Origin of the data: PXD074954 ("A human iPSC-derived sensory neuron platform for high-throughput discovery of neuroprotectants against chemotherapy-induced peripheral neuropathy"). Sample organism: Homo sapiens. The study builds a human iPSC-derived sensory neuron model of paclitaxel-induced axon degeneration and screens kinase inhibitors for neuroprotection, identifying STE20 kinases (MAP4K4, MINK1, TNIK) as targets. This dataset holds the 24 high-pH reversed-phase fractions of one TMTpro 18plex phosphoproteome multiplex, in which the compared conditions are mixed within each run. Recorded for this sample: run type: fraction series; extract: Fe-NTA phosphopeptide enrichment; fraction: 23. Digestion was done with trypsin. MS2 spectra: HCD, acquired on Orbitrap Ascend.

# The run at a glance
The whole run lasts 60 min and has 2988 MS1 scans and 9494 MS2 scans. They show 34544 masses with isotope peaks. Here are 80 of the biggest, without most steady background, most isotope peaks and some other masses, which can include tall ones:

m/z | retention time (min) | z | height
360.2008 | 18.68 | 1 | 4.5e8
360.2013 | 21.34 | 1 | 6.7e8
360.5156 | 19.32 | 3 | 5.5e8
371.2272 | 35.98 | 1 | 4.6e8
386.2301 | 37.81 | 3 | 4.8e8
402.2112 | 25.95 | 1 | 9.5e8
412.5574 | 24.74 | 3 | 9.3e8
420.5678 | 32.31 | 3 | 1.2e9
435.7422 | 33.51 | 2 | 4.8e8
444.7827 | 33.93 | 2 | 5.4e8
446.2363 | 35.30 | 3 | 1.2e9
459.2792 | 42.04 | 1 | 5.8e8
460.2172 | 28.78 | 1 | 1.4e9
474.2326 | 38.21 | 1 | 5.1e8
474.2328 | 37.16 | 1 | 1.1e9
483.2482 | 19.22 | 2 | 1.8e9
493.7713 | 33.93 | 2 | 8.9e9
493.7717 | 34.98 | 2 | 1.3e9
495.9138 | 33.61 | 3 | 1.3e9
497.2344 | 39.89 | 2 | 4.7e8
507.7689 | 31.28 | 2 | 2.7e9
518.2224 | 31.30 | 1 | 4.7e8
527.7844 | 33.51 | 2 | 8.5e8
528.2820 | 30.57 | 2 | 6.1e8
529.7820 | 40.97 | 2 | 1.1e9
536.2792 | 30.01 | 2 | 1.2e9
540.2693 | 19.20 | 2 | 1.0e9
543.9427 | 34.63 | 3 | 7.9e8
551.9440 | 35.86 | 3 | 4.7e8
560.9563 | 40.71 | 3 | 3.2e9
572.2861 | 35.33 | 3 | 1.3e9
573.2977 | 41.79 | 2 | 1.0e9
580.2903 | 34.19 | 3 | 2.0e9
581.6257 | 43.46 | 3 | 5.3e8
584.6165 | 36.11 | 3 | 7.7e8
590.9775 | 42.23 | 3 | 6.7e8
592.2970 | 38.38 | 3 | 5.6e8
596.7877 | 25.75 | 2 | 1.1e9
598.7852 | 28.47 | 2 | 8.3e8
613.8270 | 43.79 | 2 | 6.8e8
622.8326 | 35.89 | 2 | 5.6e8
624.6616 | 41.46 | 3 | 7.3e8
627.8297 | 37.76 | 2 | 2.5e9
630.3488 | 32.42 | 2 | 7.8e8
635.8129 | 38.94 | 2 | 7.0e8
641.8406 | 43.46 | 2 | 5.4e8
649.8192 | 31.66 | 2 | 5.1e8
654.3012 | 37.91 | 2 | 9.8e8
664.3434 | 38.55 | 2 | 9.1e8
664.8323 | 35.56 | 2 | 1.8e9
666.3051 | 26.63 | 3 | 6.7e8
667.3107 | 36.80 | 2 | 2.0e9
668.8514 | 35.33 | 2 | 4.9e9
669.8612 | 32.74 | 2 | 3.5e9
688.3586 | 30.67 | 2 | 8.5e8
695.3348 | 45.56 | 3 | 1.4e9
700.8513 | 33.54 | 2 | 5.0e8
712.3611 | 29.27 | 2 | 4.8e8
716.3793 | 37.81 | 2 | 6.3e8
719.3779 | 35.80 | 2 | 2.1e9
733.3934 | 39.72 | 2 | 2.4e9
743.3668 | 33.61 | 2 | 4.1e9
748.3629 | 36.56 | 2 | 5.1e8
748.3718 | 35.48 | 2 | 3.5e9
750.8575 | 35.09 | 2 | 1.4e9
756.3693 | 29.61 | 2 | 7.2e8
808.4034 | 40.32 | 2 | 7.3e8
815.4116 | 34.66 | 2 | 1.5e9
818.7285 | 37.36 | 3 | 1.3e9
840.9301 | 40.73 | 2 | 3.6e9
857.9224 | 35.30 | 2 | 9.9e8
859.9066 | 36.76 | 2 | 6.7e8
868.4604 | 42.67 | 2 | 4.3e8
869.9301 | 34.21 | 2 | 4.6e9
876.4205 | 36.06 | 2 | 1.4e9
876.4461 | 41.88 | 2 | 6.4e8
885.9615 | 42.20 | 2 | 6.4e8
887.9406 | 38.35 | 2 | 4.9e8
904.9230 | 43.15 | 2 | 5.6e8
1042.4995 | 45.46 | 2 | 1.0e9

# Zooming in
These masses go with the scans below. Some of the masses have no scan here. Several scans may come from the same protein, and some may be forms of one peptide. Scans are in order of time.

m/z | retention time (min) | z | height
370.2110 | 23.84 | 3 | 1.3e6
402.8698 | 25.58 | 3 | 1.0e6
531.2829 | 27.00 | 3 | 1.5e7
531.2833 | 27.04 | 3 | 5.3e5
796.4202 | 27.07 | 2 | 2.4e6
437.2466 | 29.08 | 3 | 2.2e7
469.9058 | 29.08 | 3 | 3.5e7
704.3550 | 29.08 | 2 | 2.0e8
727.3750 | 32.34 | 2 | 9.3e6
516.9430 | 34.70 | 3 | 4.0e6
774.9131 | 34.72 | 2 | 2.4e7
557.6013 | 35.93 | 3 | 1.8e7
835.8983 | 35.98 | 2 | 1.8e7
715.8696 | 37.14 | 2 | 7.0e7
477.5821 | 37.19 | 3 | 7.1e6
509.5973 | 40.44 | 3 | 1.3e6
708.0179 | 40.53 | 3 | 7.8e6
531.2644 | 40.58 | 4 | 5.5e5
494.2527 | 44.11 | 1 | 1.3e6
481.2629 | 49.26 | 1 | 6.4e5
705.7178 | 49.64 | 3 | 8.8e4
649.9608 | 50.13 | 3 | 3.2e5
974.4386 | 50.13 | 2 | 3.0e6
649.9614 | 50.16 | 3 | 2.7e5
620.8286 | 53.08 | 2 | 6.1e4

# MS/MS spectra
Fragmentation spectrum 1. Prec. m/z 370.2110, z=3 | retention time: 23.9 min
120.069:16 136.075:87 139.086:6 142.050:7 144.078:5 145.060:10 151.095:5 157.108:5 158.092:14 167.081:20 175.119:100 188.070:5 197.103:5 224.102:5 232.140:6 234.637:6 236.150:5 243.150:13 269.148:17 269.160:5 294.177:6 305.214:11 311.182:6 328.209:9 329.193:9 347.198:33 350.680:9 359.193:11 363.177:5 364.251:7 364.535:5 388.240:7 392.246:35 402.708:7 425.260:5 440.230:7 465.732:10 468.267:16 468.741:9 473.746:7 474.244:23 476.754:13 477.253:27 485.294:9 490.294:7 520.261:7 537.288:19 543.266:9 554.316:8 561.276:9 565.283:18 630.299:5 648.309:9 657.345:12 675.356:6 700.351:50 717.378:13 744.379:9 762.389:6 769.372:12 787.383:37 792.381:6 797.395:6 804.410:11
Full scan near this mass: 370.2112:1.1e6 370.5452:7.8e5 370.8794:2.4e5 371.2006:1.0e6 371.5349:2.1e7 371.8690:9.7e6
Peptide: (tmtpro)-SYS(-h2o)PGRR
Estimated probability: 90%
Explained peaks: {"imm Y": 136.075, "S(-h2o)P-CO internal": 139.086, "y1-H2O": 157.108, "y1-NH3": 158.092, "S(-h2o)P internal": 167.081, "y1": 175.119, "S(-h2o)PG internal": 224.102, "y4-NH3^2+": 234.637, "y4^2+": 243.150, "y5-NH3^2+": 269.148, "intact tag": 305.214, "PGR internal": 311.182, "y6-NH3^2+": 350.680, "y6^2+": 359.193, "a1": 364.251, "precursor-NH3^3+": 364.535, "y3": 388.240, "b1": 392.246, "y4-NH3": 468.267, "y4": 485.294, "y5-NH3": 537.288, "y5": 554.316, "y6-NH3": 700.351, "y6": 717.378}

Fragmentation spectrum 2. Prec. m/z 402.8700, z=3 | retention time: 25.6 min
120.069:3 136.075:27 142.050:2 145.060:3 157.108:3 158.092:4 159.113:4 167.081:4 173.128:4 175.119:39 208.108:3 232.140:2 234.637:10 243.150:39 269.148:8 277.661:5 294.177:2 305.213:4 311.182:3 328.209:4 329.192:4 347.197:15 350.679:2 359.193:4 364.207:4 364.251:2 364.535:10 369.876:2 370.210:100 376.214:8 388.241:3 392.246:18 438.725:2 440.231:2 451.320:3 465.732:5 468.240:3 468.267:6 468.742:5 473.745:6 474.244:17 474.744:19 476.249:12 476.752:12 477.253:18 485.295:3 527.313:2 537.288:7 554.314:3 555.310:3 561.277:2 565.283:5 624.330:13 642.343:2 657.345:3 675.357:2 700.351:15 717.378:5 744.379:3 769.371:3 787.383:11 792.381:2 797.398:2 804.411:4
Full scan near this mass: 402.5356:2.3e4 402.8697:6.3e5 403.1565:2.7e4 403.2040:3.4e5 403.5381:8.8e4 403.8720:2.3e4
Relative to scan 1, this peptide measures about 97.98 Da heavier. The peaks in common include that scan's b1, y1, y3, y4 and y4^2+.
Peptide: (tmtpro)-SYS(ph)PGRR
Estimated probability: 99%
Explained peaks: {"imm Y": 136.075, "y1-H2O": 157.108, "y1-NH3": 158.092, "y1": 175.119, "y4-NH3^2+": 234.637, "y4^2+": 243.150, "y5-H3PO4^2+": 277.661, "intact tag": 305.213, "PGR internal": 311.182, "y6-H3PO4^2+": 359.193, "a1": 364.251, "precursor-H3PO4^3+": 370.210, "y3": 388.241, "b1": 392.246, "y4-NH3": 468.267, "y4": 485.295, "a2": 527.313, "y5-H3PO4": 554.314, "b2": 555.310, "b3-H3PO4": 624.330, "y6-H3PO4": 717.378}

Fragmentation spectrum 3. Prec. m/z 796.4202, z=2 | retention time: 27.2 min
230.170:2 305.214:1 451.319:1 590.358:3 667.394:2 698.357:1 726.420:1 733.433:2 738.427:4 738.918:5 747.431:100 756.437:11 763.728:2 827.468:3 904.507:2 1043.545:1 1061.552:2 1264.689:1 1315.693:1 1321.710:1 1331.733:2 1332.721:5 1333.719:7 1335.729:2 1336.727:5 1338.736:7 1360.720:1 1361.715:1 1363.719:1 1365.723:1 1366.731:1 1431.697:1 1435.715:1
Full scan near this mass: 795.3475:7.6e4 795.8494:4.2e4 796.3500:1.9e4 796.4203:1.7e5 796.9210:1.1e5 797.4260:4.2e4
Peptide: (tmtpro)-ERPAS(ph)SEK(tmtpro)
Estimated probability: 85%
Explained peaks: {"intact tag": 305.214, "y1": 451.319, "b2": 590.358, "y3": 667.394, "precursor-H3PO4^2+": 747.431, "b5-H3PO4": 827.468, "y6-H3PO4": 904.507, "b7-H3PO4": 1043.545}

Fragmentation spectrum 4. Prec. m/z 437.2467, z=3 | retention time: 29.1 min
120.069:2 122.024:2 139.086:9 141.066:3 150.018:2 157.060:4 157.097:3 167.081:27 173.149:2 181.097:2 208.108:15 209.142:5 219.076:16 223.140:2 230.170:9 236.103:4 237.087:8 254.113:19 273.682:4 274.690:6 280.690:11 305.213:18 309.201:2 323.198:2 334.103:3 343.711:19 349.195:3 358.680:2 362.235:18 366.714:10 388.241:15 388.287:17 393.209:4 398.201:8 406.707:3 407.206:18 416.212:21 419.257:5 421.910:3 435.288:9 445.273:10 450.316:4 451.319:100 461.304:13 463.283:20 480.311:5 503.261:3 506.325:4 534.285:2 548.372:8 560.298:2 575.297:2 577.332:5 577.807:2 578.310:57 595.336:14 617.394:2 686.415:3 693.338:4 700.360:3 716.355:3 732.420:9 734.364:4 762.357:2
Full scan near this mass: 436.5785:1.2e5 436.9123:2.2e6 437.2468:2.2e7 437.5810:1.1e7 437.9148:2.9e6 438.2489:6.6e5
Peptide: (tmtpro)-GTDDS(-h2o)PK(tmtpro)
Estimated probability: 90%
Explained peaks: {"S(-h2o)P-CO internal": 139.086, "S(-h2o)P internal": 167.081, "y2^2+": 274.690, "intact tag": 305.213, "y3^2+": 309.201, "b1": 362.235, "y4^2+": 366.714, "a2": 435.288, "b2-H2O": 445.273, "y1": 451.319, "b2": 463.283, "y2": 548.372, "b3-H2O": 560.298, "b3": 578.310, "y3": 617.394, "b4": 693.338, "y4": 732.420, "a5": 734.364, "b5": 762.357}

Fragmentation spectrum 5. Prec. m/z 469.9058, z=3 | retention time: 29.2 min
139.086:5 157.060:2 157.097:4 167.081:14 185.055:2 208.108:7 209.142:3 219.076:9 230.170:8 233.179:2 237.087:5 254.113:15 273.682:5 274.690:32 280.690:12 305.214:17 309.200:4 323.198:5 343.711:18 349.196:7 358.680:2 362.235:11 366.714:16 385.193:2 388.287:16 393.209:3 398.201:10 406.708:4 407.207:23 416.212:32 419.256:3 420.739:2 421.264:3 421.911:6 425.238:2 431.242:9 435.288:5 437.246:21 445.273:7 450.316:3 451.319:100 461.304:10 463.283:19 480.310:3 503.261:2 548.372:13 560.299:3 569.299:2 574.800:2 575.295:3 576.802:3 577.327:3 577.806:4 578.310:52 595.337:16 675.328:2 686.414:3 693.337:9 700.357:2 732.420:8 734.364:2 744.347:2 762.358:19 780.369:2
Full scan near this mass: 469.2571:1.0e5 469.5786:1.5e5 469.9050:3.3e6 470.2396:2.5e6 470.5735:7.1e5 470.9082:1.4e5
Against scan 4, the neutral mass is about 97.98 Da heavier. Shared peaks include that scan's b1, b2, b3, b4, y1, y2 and y2^2+.
Peptide: (tmtpro)-GTDDS(ph)PK(tmtpro)
Estimated probability: 99%
Explained peaks: {"y2^2+": 274.690, "intact tag": 305.214, "y3-H3PO4^2+": 309.200, "b1": 362.235, "y4-H3PO4^2+": 366.714, "a2": 435.288, "precursor-H3PO4^3+": 437.246, "b2-H2O": 445.273, "y1": 451.319, "b2": 463.283, "y2": 548.372, "b3-H2O": 560.299, "b3": 578.310, "b4-H2O": 675.328, "b4": 693.337, "y4-H3PO4": 732.420, "b5-H3PO4": 762.358}

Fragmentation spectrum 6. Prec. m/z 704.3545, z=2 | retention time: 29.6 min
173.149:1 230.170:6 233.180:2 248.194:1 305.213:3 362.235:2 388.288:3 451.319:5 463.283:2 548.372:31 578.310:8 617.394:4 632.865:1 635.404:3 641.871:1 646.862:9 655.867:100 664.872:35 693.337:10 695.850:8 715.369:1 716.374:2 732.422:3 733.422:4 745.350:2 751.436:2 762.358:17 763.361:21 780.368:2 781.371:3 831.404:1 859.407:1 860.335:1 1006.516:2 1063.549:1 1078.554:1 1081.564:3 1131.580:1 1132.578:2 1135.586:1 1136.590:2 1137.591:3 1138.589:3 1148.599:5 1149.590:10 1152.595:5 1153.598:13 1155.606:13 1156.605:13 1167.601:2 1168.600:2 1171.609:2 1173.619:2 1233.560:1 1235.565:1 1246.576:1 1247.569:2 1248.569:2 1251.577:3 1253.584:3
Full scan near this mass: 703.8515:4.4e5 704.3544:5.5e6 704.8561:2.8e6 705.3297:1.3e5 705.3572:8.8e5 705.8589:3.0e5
Same neutral mass as scan 5, in a different charge state and at about the same time. Shared peaks include scan 5's b1, b2, b3, b4, y1 and y2.
Peptide: (tmtpro)-GTDDS(ph)PK(tmtpro)
Estimated probability: 99%
Explained peaks: {"intact tag": 305.213, "b1": 362.235, "y1": 451.319, "b2": 463.283, "y2": 548.372, "b3": 578.310, "y3-H3PO4": 617.394, "b4": 693.337, "y3": 715.369, "y4-H3PO4": 732.422, "b5-H3PO4": 762.358, "b6-H3PO4": 859.407, "b5": 860.335}

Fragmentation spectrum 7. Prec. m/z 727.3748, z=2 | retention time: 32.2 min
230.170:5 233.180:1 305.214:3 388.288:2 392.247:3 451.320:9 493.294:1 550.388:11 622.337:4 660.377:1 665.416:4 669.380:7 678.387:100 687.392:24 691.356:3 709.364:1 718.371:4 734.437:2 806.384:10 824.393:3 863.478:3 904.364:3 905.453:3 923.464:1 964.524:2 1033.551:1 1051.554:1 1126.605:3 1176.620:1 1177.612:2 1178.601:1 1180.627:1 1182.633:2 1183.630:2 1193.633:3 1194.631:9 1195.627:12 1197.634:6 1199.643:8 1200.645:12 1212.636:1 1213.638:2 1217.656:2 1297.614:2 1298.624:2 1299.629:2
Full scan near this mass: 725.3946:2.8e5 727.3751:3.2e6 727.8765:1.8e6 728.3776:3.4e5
Peptide: (tmtpro)-STES(ph)DVK(tmtpro)
Estimated probability: 99%
Explained peaks: {"intact tag": 305.214, "b1": 392.247, "y1": 451.320, "b2": 493.294, "y2": 550.388, "b3": 622.337, "y3": 665.416, "precursor-H3PO4^2+": 678.387, "b4-H3PO4": 691.356, "precursor-H2O^2+": 718.371, "y4-H3PO4": 734.437, "b5-H3PO4": 806.384, "y5-H3PO4": 863.478, "b5": 904.364, "b6-H3PO4": 905.453, "y6-H3PO4": 964.524}

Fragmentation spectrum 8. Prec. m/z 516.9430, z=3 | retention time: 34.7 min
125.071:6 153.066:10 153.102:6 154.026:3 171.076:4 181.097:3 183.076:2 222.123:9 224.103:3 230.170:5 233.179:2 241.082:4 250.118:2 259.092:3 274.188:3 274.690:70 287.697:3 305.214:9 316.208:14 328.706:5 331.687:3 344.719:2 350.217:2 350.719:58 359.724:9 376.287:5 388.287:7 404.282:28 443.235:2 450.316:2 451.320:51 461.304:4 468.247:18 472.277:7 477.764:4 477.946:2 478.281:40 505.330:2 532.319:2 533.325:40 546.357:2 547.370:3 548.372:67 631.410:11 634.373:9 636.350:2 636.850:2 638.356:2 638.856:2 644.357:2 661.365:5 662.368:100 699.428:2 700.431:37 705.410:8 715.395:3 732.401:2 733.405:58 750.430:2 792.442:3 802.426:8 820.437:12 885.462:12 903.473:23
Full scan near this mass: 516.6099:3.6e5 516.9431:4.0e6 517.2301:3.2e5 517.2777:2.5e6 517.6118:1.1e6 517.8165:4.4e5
Peptide: (tmtpro)-VEEAST(ph)PK(tmtpro)
Estimated probability: 99%
Explained peaks: {"EE-H2O internal": 241.082, "EE internal": 259.092, "y2^2+": 274.690, "intact tag": 305.214, "y3-H3PO4^2+": 316.208, "y4-H3PO4^2+": 359.724, "a1": 376.287, "b1": 404.282, "y1": 451.320, "a2": 505.330, "b2": 533.325, "y2": 548.372, "y3-H3PO4": 631.410, "a3": 634.373, "b3-H2O": 644.357, "b3": 662.368, "a4": 705.410, "b4-H2O": 715.395, "b4": 733.405, "a5": 792.442, "b5-H2O": 802.426, "b5": 820.437, "b6-H3PO4": 903.473}

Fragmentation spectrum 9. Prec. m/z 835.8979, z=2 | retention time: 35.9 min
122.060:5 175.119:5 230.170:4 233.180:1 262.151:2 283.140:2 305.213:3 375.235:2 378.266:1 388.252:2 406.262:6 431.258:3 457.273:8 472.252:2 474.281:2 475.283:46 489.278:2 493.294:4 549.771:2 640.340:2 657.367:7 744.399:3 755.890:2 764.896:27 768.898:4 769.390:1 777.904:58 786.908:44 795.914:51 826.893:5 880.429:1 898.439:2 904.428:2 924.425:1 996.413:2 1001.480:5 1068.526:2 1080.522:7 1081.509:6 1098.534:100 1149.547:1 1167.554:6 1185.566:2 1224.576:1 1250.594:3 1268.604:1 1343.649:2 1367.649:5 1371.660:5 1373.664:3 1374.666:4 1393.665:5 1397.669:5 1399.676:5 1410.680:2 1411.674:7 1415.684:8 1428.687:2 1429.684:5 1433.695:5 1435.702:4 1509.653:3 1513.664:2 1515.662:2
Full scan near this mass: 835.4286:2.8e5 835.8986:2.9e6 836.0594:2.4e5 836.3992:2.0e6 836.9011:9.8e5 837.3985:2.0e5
Peptide: (tmtpro)-TS(ph)PPC(cam)SPANLSR
Estimated probability: 98%
Explained peaks: {"y1": 175.119, "y2": 262.151, "PAN internal": 283.140, "intact tag": 305.213, "y3": 375.235, "a1": 378.266, "b1": 406.262, "y4-NH3": 472.252, "b2-H3PO4": 475.283, "y4": 489.278, "y10^2+": 549.771, "y6-NH3": 640.340, "y6": 657.367, "y7": 744.399, "precursor-H3PO4^2+": 786.908, "precursor-H2O^2+": 826.893, "y8": 904.428, "b6-H2O": 996.413, "y9": 1001.480, "y10-H2O": 1080.522, "y10-NH3": 1081.509, "y10": 1098.534, "y11-H3PO4": 1167.554}

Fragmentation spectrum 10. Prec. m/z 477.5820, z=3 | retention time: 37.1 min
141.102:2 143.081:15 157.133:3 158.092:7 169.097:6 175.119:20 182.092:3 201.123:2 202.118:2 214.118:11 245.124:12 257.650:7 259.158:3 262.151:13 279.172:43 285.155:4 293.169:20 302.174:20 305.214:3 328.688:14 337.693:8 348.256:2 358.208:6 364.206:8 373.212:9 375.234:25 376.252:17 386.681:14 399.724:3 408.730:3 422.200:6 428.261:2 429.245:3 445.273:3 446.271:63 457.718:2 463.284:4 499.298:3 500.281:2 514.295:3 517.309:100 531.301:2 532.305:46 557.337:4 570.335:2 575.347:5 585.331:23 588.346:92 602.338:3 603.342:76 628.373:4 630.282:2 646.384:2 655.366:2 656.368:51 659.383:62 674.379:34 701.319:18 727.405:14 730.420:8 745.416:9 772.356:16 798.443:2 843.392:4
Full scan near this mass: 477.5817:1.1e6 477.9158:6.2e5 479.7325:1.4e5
Peptide: (tmtpro)-ASS(ph)AAAAAALSR
Estimated probability: 90%
Not ruled out: (tmtpro)-AS(ph)SAAAAAALSR - 5%
These differ only in where the modification sits.
Explained peaks (first sequence): {"AA internal": 143.081, "y1-NH3": 158.092, "y1": 175.119, "LS internal": 201.123, "AAA internal": 214.118, "y2-NH3": 245.124, "y5^2+": 259.158, "y2": 262.151, "AAAA internal": 285.155, "intact tag": 305.214, "a1": 348.256, "y3-NH3": 358.208, "y3": 375.234, "b1": 376.252, "y4-H2O": 428.261, "y4-NH3": 429.245, "b2-H2O": 445.273, "y4": 446.271, "b2": 463.284, "y5-H2O": 499.298, "y5-NH3": 500.281, "y5": 517.309, "b3-H3PO4": 532.305, "y6-H2O": 570.335, "y6": 588.346, "b4-H3PO4": 603.342, "b3": 630.282, "y7": 659.383, "b5-H3PO4": 674.379, "b4": 701.319, "y8": 730.420, "b6-H3PO4": 745.416, "b5": 772.356, "b6": 843.392}

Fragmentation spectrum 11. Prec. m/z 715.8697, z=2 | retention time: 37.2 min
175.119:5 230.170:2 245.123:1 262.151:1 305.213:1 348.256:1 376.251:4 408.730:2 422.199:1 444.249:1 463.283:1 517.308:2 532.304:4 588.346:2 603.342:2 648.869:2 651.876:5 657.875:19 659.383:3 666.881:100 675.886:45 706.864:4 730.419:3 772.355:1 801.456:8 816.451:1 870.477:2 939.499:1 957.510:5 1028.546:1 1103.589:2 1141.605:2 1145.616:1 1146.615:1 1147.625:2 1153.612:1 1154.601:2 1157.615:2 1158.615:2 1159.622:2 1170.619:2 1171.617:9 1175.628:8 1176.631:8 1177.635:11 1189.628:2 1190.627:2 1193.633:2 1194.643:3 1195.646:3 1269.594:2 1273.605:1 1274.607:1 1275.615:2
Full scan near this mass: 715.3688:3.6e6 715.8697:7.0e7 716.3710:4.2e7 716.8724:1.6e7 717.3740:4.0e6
Same neutral mass as scan 10, in a different charge state and at about the same time. Recurring here: scan 10's b2, b5, y1, y2, y5, y6, y7 and y8.
Peptide: (tmtpro)-ASS(ph)AAAAAALSR
Estimated probability: 99%
Explained peaks: {"y1": 175.119, "y2-NH3": 245.123, "y2": 262.151, "intact tag": 305.213, "a1": 348.256, "b1": 376.251, "b2": 463.283, "y5": 517.308, "b3-H3PO4": 532.304, "y6": 588.346, "b4-H3PO4": 603.342, "y7": 659.383, "precursor-H3PO4^2+": 666.881, "precursor-H2O^2+": 706.864, "y8": 730.419, "b5": 772.355, "y9": 801.456, "b7-H3PO4": 816.451, "y10-H3PO4": 870.477, "y11-H3PO4": 957.510}

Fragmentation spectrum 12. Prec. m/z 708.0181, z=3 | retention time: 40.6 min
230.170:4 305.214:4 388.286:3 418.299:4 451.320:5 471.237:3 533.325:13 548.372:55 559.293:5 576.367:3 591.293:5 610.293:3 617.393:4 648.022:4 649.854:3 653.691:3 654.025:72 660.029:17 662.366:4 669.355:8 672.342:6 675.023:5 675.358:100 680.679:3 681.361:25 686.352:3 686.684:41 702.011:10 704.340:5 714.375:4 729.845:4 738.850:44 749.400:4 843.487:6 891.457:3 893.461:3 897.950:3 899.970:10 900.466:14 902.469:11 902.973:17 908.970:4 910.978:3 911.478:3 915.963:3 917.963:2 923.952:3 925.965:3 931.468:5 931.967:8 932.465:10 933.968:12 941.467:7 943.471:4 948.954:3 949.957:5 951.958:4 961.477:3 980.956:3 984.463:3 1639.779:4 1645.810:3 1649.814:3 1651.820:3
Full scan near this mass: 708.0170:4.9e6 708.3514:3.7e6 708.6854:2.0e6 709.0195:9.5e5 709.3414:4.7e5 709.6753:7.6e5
Peptide: (tmtpro)-LDESM(ox)ERPES(ph)PK(tmtpro)
Estimated probability: 99%
Explained peaks: {"intact tag": 305.214, "b1": 418.299, "y1": 451.320, "y5^2+": 471.237, "b2": 533.325, "y2": 548.372, "b7^2+": 591.293, "y3-H3PO4": 617.393, "b3": 662.366, "precursor-H3PO4^3+": 675.358, "precursor-CH4SO^3+": 686.684, "precursor-H2O^3+": 702.011, "b9^2+": 704.340, "b10-H3PO4^2+": 738.850, "b4": 749.400, "y5-H3PO4": 843.487, "y5": 941.467, "b6-CH4SO": 961.477}

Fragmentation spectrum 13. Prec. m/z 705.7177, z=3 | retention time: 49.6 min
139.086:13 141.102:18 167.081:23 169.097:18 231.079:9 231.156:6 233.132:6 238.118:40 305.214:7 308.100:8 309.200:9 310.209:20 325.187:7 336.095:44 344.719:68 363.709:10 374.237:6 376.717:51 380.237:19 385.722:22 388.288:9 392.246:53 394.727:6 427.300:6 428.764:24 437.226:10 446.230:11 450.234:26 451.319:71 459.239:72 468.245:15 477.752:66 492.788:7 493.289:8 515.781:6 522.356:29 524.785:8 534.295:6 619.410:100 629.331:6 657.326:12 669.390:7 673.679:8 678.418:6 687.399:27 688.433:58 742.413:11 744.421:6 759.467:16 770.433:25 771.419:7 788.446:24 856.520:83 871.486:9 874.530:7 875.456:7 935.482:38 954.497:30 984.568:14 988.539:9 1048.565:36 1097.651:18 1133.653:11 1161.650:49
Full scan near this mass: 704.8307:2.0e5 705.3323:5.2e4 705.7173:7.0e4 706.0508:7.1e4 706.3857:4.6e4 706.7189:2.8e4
Peptide: (tmtpro)-SPPTTM(ox)LLPAS(ph)PAK(tmtpro)
Estimated probability: 99%
Explained peaks: {"PA-CO internal": 141.102, "PA internal": 169.097, "intact tag": 305.214, "y3^2+": 310.209, "PAS(ph) internal": 336.095, "y4-H3PO4^2+": 344.719, "y5-H3PO4^2+": 380.237, "b1": 392.246, "y6-H3PO4^2+": 428.764, "y1": 451.319, "y6^2+": 477.752, "y2": 522.356, "y7^2+": 534.295, "y3": 619.410, "PPTTM(ox)L internal": 657.326, "b4-H2O": 669.390, "b4": 687.399, "y4-H3PO4": 688.433, "y5-H3PO4": 759.467, "b5-H2O": 770.433, "b5": 788.446, "y6-H3PO4": 856.520, "b6-CH4SO": 871.486, "b6": 935.482, "y6": 954.497, "b7-CH4SO": 984.568, "b7": 1048.565, "b8-CH4SO": 1097.651, "a8": 1133.653, "b8": 1161.650}

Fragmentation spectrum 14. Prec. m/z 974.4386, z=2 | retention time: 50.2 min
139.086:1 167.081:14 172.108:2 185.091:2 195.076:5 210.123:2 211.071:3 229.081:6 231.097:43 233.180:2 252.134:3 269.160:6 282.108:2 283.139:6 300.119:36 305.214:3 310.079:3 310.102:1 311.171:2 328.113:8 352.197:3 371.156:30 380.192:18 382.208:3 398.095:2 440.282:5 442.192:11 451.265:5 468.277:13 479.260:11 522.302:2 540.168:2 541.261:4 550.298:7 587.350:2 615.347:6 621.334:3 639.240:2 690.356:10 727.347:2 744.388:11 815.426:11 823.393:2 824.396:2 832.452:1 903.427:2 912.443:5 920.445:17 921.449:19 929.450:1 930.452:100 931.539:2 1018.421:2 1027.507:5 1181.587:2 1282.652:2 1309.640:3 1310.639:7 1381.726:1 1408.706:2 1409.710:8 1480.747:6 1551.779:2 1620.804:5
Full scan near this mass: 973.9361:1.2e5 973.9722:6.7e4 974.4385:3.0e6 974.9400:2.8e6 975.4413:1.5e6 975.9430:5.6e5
Peptide: (tmtpro)-YFEADPPGQVAAS(ph)PD
Estimated probability: 99%
Explained peaks: {"y2": 231.097, "PPG internal": 252.134, "PGQ internal": 283.139, "y3-H3PO4": 300.119, "intact tag": 305.214, "AAS(ph) internal": 310.079, "y4-H3PO4": 371.156, "PPGQ internal": 380.192, "PGQV internal": 382.208, "y3": 398.095, "a1": 440.282, "y5-H3PO4": 442.192, "b1": 468.277, "PPGQV internal": 479.260, "y5": 540.168, "y6-H3PO4": 541.261, "PPGQVA internal": 550.298, "a2": 587.350, "b2": 615.347, "y6": 639.240, "b3": 744.388, "b4": 815.426, "y9-H3PO4": 823.393, "b5-H2O": 912.443, "y10-H3PO4": 920.445, "y10-H3PO4 iso1": 921.449, "b5": 930.452, "y10": 1018.421, "b6": 1027.507, "b8": 1181.587, "b9": 1309.640, "b10": 1408.706}

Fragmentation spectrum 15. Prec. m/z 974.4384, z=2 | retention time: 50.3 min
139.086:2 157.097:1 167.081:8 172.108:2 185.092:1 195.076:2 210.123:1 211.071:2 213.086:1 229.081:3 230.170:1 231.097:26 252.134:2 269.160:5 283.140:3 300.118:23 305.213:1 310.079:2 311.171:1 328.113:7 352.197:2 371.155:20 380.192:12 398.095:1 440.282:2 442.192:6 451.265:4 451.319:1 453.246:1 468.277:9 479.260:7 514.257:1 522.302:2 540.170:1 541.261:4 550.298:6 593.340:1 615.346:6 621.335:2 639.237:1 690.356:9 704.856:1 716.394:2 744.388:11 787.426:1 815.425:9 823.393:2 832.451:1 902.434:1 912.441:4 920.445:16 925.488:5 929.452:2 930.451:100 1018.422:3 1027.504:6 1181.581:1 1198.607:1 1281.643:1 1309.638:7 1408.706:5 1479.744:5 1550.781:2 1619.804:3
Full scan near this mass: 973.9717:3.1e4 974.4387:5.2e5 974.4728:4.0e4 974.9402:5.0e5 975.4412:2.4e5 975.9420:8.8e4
The same precursor as scan 14 and at about the same time. Recurring here: scan 14's b8, b9, b10, y2, y3, y5, y6 and y10.
Peptide: (tmtpro)-YFEADPPGQVAAS(ph)PD
Estimated probability: 99%
Explained peaks: {"y2-H2O": 213.086, "y2": 231.097, "PPG internal": 252.134, "PGQ internal": 283.140, "y3-H3PO4": 300.118, "intact tag": 305.213, "AAS(ph) internal": 310.079, "y4-H3PO4": 371.155, "PPGQ internal": 380.192, "y3": 398.095, "a1": 440.282, "y5-H3PO4": 442.192, "PGQVA internal": 453.246, "b1": 468.277, "PPGQV internal": 479.260, "y5": 540.170, "y6-H3PO4": 541.261, "PPGQVA internal": 550.298, "b2": 615.346, "y6": 639.237, "a3": 716.394, "b3": 744.388, "a4": 787.426, "b4": 815.425, "y9-H3PO4": 823.393, "b5-H2O": 912.441, "y10-H3PO4": 920.445, "b5": 930.451, "y10": 1018.422, "b6": 1027.504, "b8": 1181.581, "a9": 1281.643, "b9": 1309.638, "b10": 1408.706, "b11": 1479.744, "b12": 1550.781, "b13-H3PO4": 1619.804}

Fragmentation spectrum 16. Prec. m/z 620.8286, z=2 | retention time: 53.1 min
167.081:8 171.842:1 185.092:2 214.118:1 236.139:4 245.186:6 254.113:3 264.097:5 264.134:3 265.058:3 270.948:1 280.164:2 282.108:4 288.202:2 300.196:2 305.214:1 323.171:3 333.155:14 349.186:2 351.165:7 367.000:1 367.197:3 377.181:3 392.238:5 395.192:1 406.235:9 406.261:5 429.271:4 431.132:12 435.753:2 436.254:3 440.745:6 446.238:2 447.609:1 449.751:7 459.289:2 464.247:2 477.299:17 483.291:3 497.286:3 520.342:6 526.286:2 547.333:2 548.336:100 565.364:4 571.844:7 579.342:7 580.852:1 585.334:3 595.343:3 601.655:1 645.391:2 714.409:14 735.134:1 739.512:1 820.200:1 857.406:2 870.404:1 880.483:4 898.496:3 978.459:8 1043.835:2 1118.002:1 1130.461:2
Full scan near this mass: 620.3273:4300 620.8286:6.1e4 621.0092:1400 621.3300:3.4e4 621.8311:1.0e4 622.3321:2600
Peptide: (tmtpro)-TAAPS(ph)PSLL
Estimated probability: 99%
Explained peaks: {"PS-H2O internal": 167.081, "PS internal": 185.092, "y2": 245.186, "PS(ph) internal": 265.058, "intact tag": 305.214, "b1": 406.261, "y4": 429.271, "b2-H2O": 459.289, "b2": 477.299, "a3": 520.342, "b3": 548.336, "precursor-H3PO4^2+": 571.844, "y6-H3PO4": 595.343, "b4": 645.391, "b5-H3PO4": 714.409, "b7-H3PO4": 898.496, "b7-H2O": 978.459}

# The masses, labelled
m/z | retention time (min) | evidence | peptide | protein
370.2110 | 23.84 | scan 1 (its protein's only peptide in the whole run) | (tmtpro)-SYS(-h2o)PGRR | CHERP (rests on one peptide)
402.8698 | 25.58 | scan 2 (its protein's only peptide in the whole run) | (tmtpro)-SYS(ph)PGRR | CHERP (rests on one peptide)
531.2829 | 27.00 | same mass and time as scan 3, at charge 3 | (tmtpro)-ERPAS(ph)SEK(tmtpro) | DIDO1
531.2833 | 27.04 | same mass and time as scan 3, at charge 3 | (tmtpro)-ERPAS(ph)SEK(tmtpro) | DIDO1
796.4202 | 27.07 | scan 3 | (tmtpro)-ERPAS(ph)SEK(tmtpro) | DIDO1
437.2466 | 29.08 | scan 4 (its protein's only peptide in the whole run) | (tmtpro)-GTDDS(-h2o)PK(tmtpro) | TCEAL3 (or a close relative) (rests on one peptide)
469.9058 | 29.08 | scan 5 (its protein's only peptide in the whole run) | (tmtpro)-GTDDS(ph)PK(tmtpro) | TCEAL3 (or a close relative) (rests on one peptide)
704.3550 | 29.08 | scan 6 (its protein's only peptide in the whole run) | (tmtpro)-GTDDS(ph)PK(tmtpro) | TCEAL3 (or a close relative) (rests on one peptide)
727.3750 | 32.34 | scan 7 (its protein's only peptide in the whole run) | (tmtpro)-STES(ph)DVK(tmtpro) | LAS1L (rests on one peptide)
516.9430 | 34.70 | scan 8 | (tmtpro)-VEEAST(ph)PK(tmtpro) | ATN1
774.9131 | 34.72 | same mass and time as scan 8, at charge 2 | (tmtpro)-VEEAST(ph)PK(tmtpro) | ATN1
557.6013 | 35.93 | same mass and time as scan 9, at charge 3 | (tmtpro)-TS(ph)PPC(cam)SPANLSR | PCYT1A
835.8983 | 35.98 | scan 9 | (tmtpro)-TS(ph)PPC(cam)SPANLSR | PCYT1A
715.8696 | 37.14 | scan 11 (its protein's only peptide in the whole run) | (tmtpro)-ASS(ph)AAAAAALSR | RNF169 (rests on one peptide)
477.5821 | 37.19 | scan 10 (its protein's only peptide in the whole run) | (tmtpro)-ASS(ph)AAAAAALSR (site uncertain) | RNF169 (rests on one peptide)
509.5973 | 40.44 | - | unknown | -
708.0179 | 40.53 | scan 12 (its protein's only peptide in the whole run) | (tmtpro)-LDESM(ox)ERPES(ph)PK(tmtpro) | CECR2 (rests on one peptide)
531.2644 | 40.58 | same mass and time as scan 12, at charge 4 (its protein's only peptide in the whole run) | (tmtpro)-LDESM(ox)ERPES(ph)PK(tmtpro) | CECR2 (rests on one peptide)
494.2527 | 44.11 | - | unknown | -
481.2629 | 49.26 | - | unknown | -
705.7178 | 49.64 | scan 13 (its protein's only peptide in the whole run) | (tmtpro)-SPPTTM(ox)LLPAS(ph)PAK(tmtpro) | HMGXB4 (rests on one peptide)
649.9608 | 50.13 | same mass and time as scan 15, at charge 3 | (tmtpro)-YFEADPPGQVAAS(ph)PD | DNPH1
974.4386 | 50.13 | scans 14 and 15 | (tmtpro)-YFEADPPGQVAAS(ph)PD | DNPH1
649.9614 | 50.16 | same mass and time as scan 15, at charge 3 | (tmtpro)-YFEADPPGQVAAS(ph)PD | DNPH1
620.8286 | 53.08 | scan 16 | (tmtpro)-TAAPS(ph)PSLL | DIDO1

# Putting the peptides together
- Scans 3 and 16: 2 peptides of Death-inducer obliterator 1 (DIDO1, Q9BTC0). These scans cover residues 134-141 and 519-527 of its 2240 residues.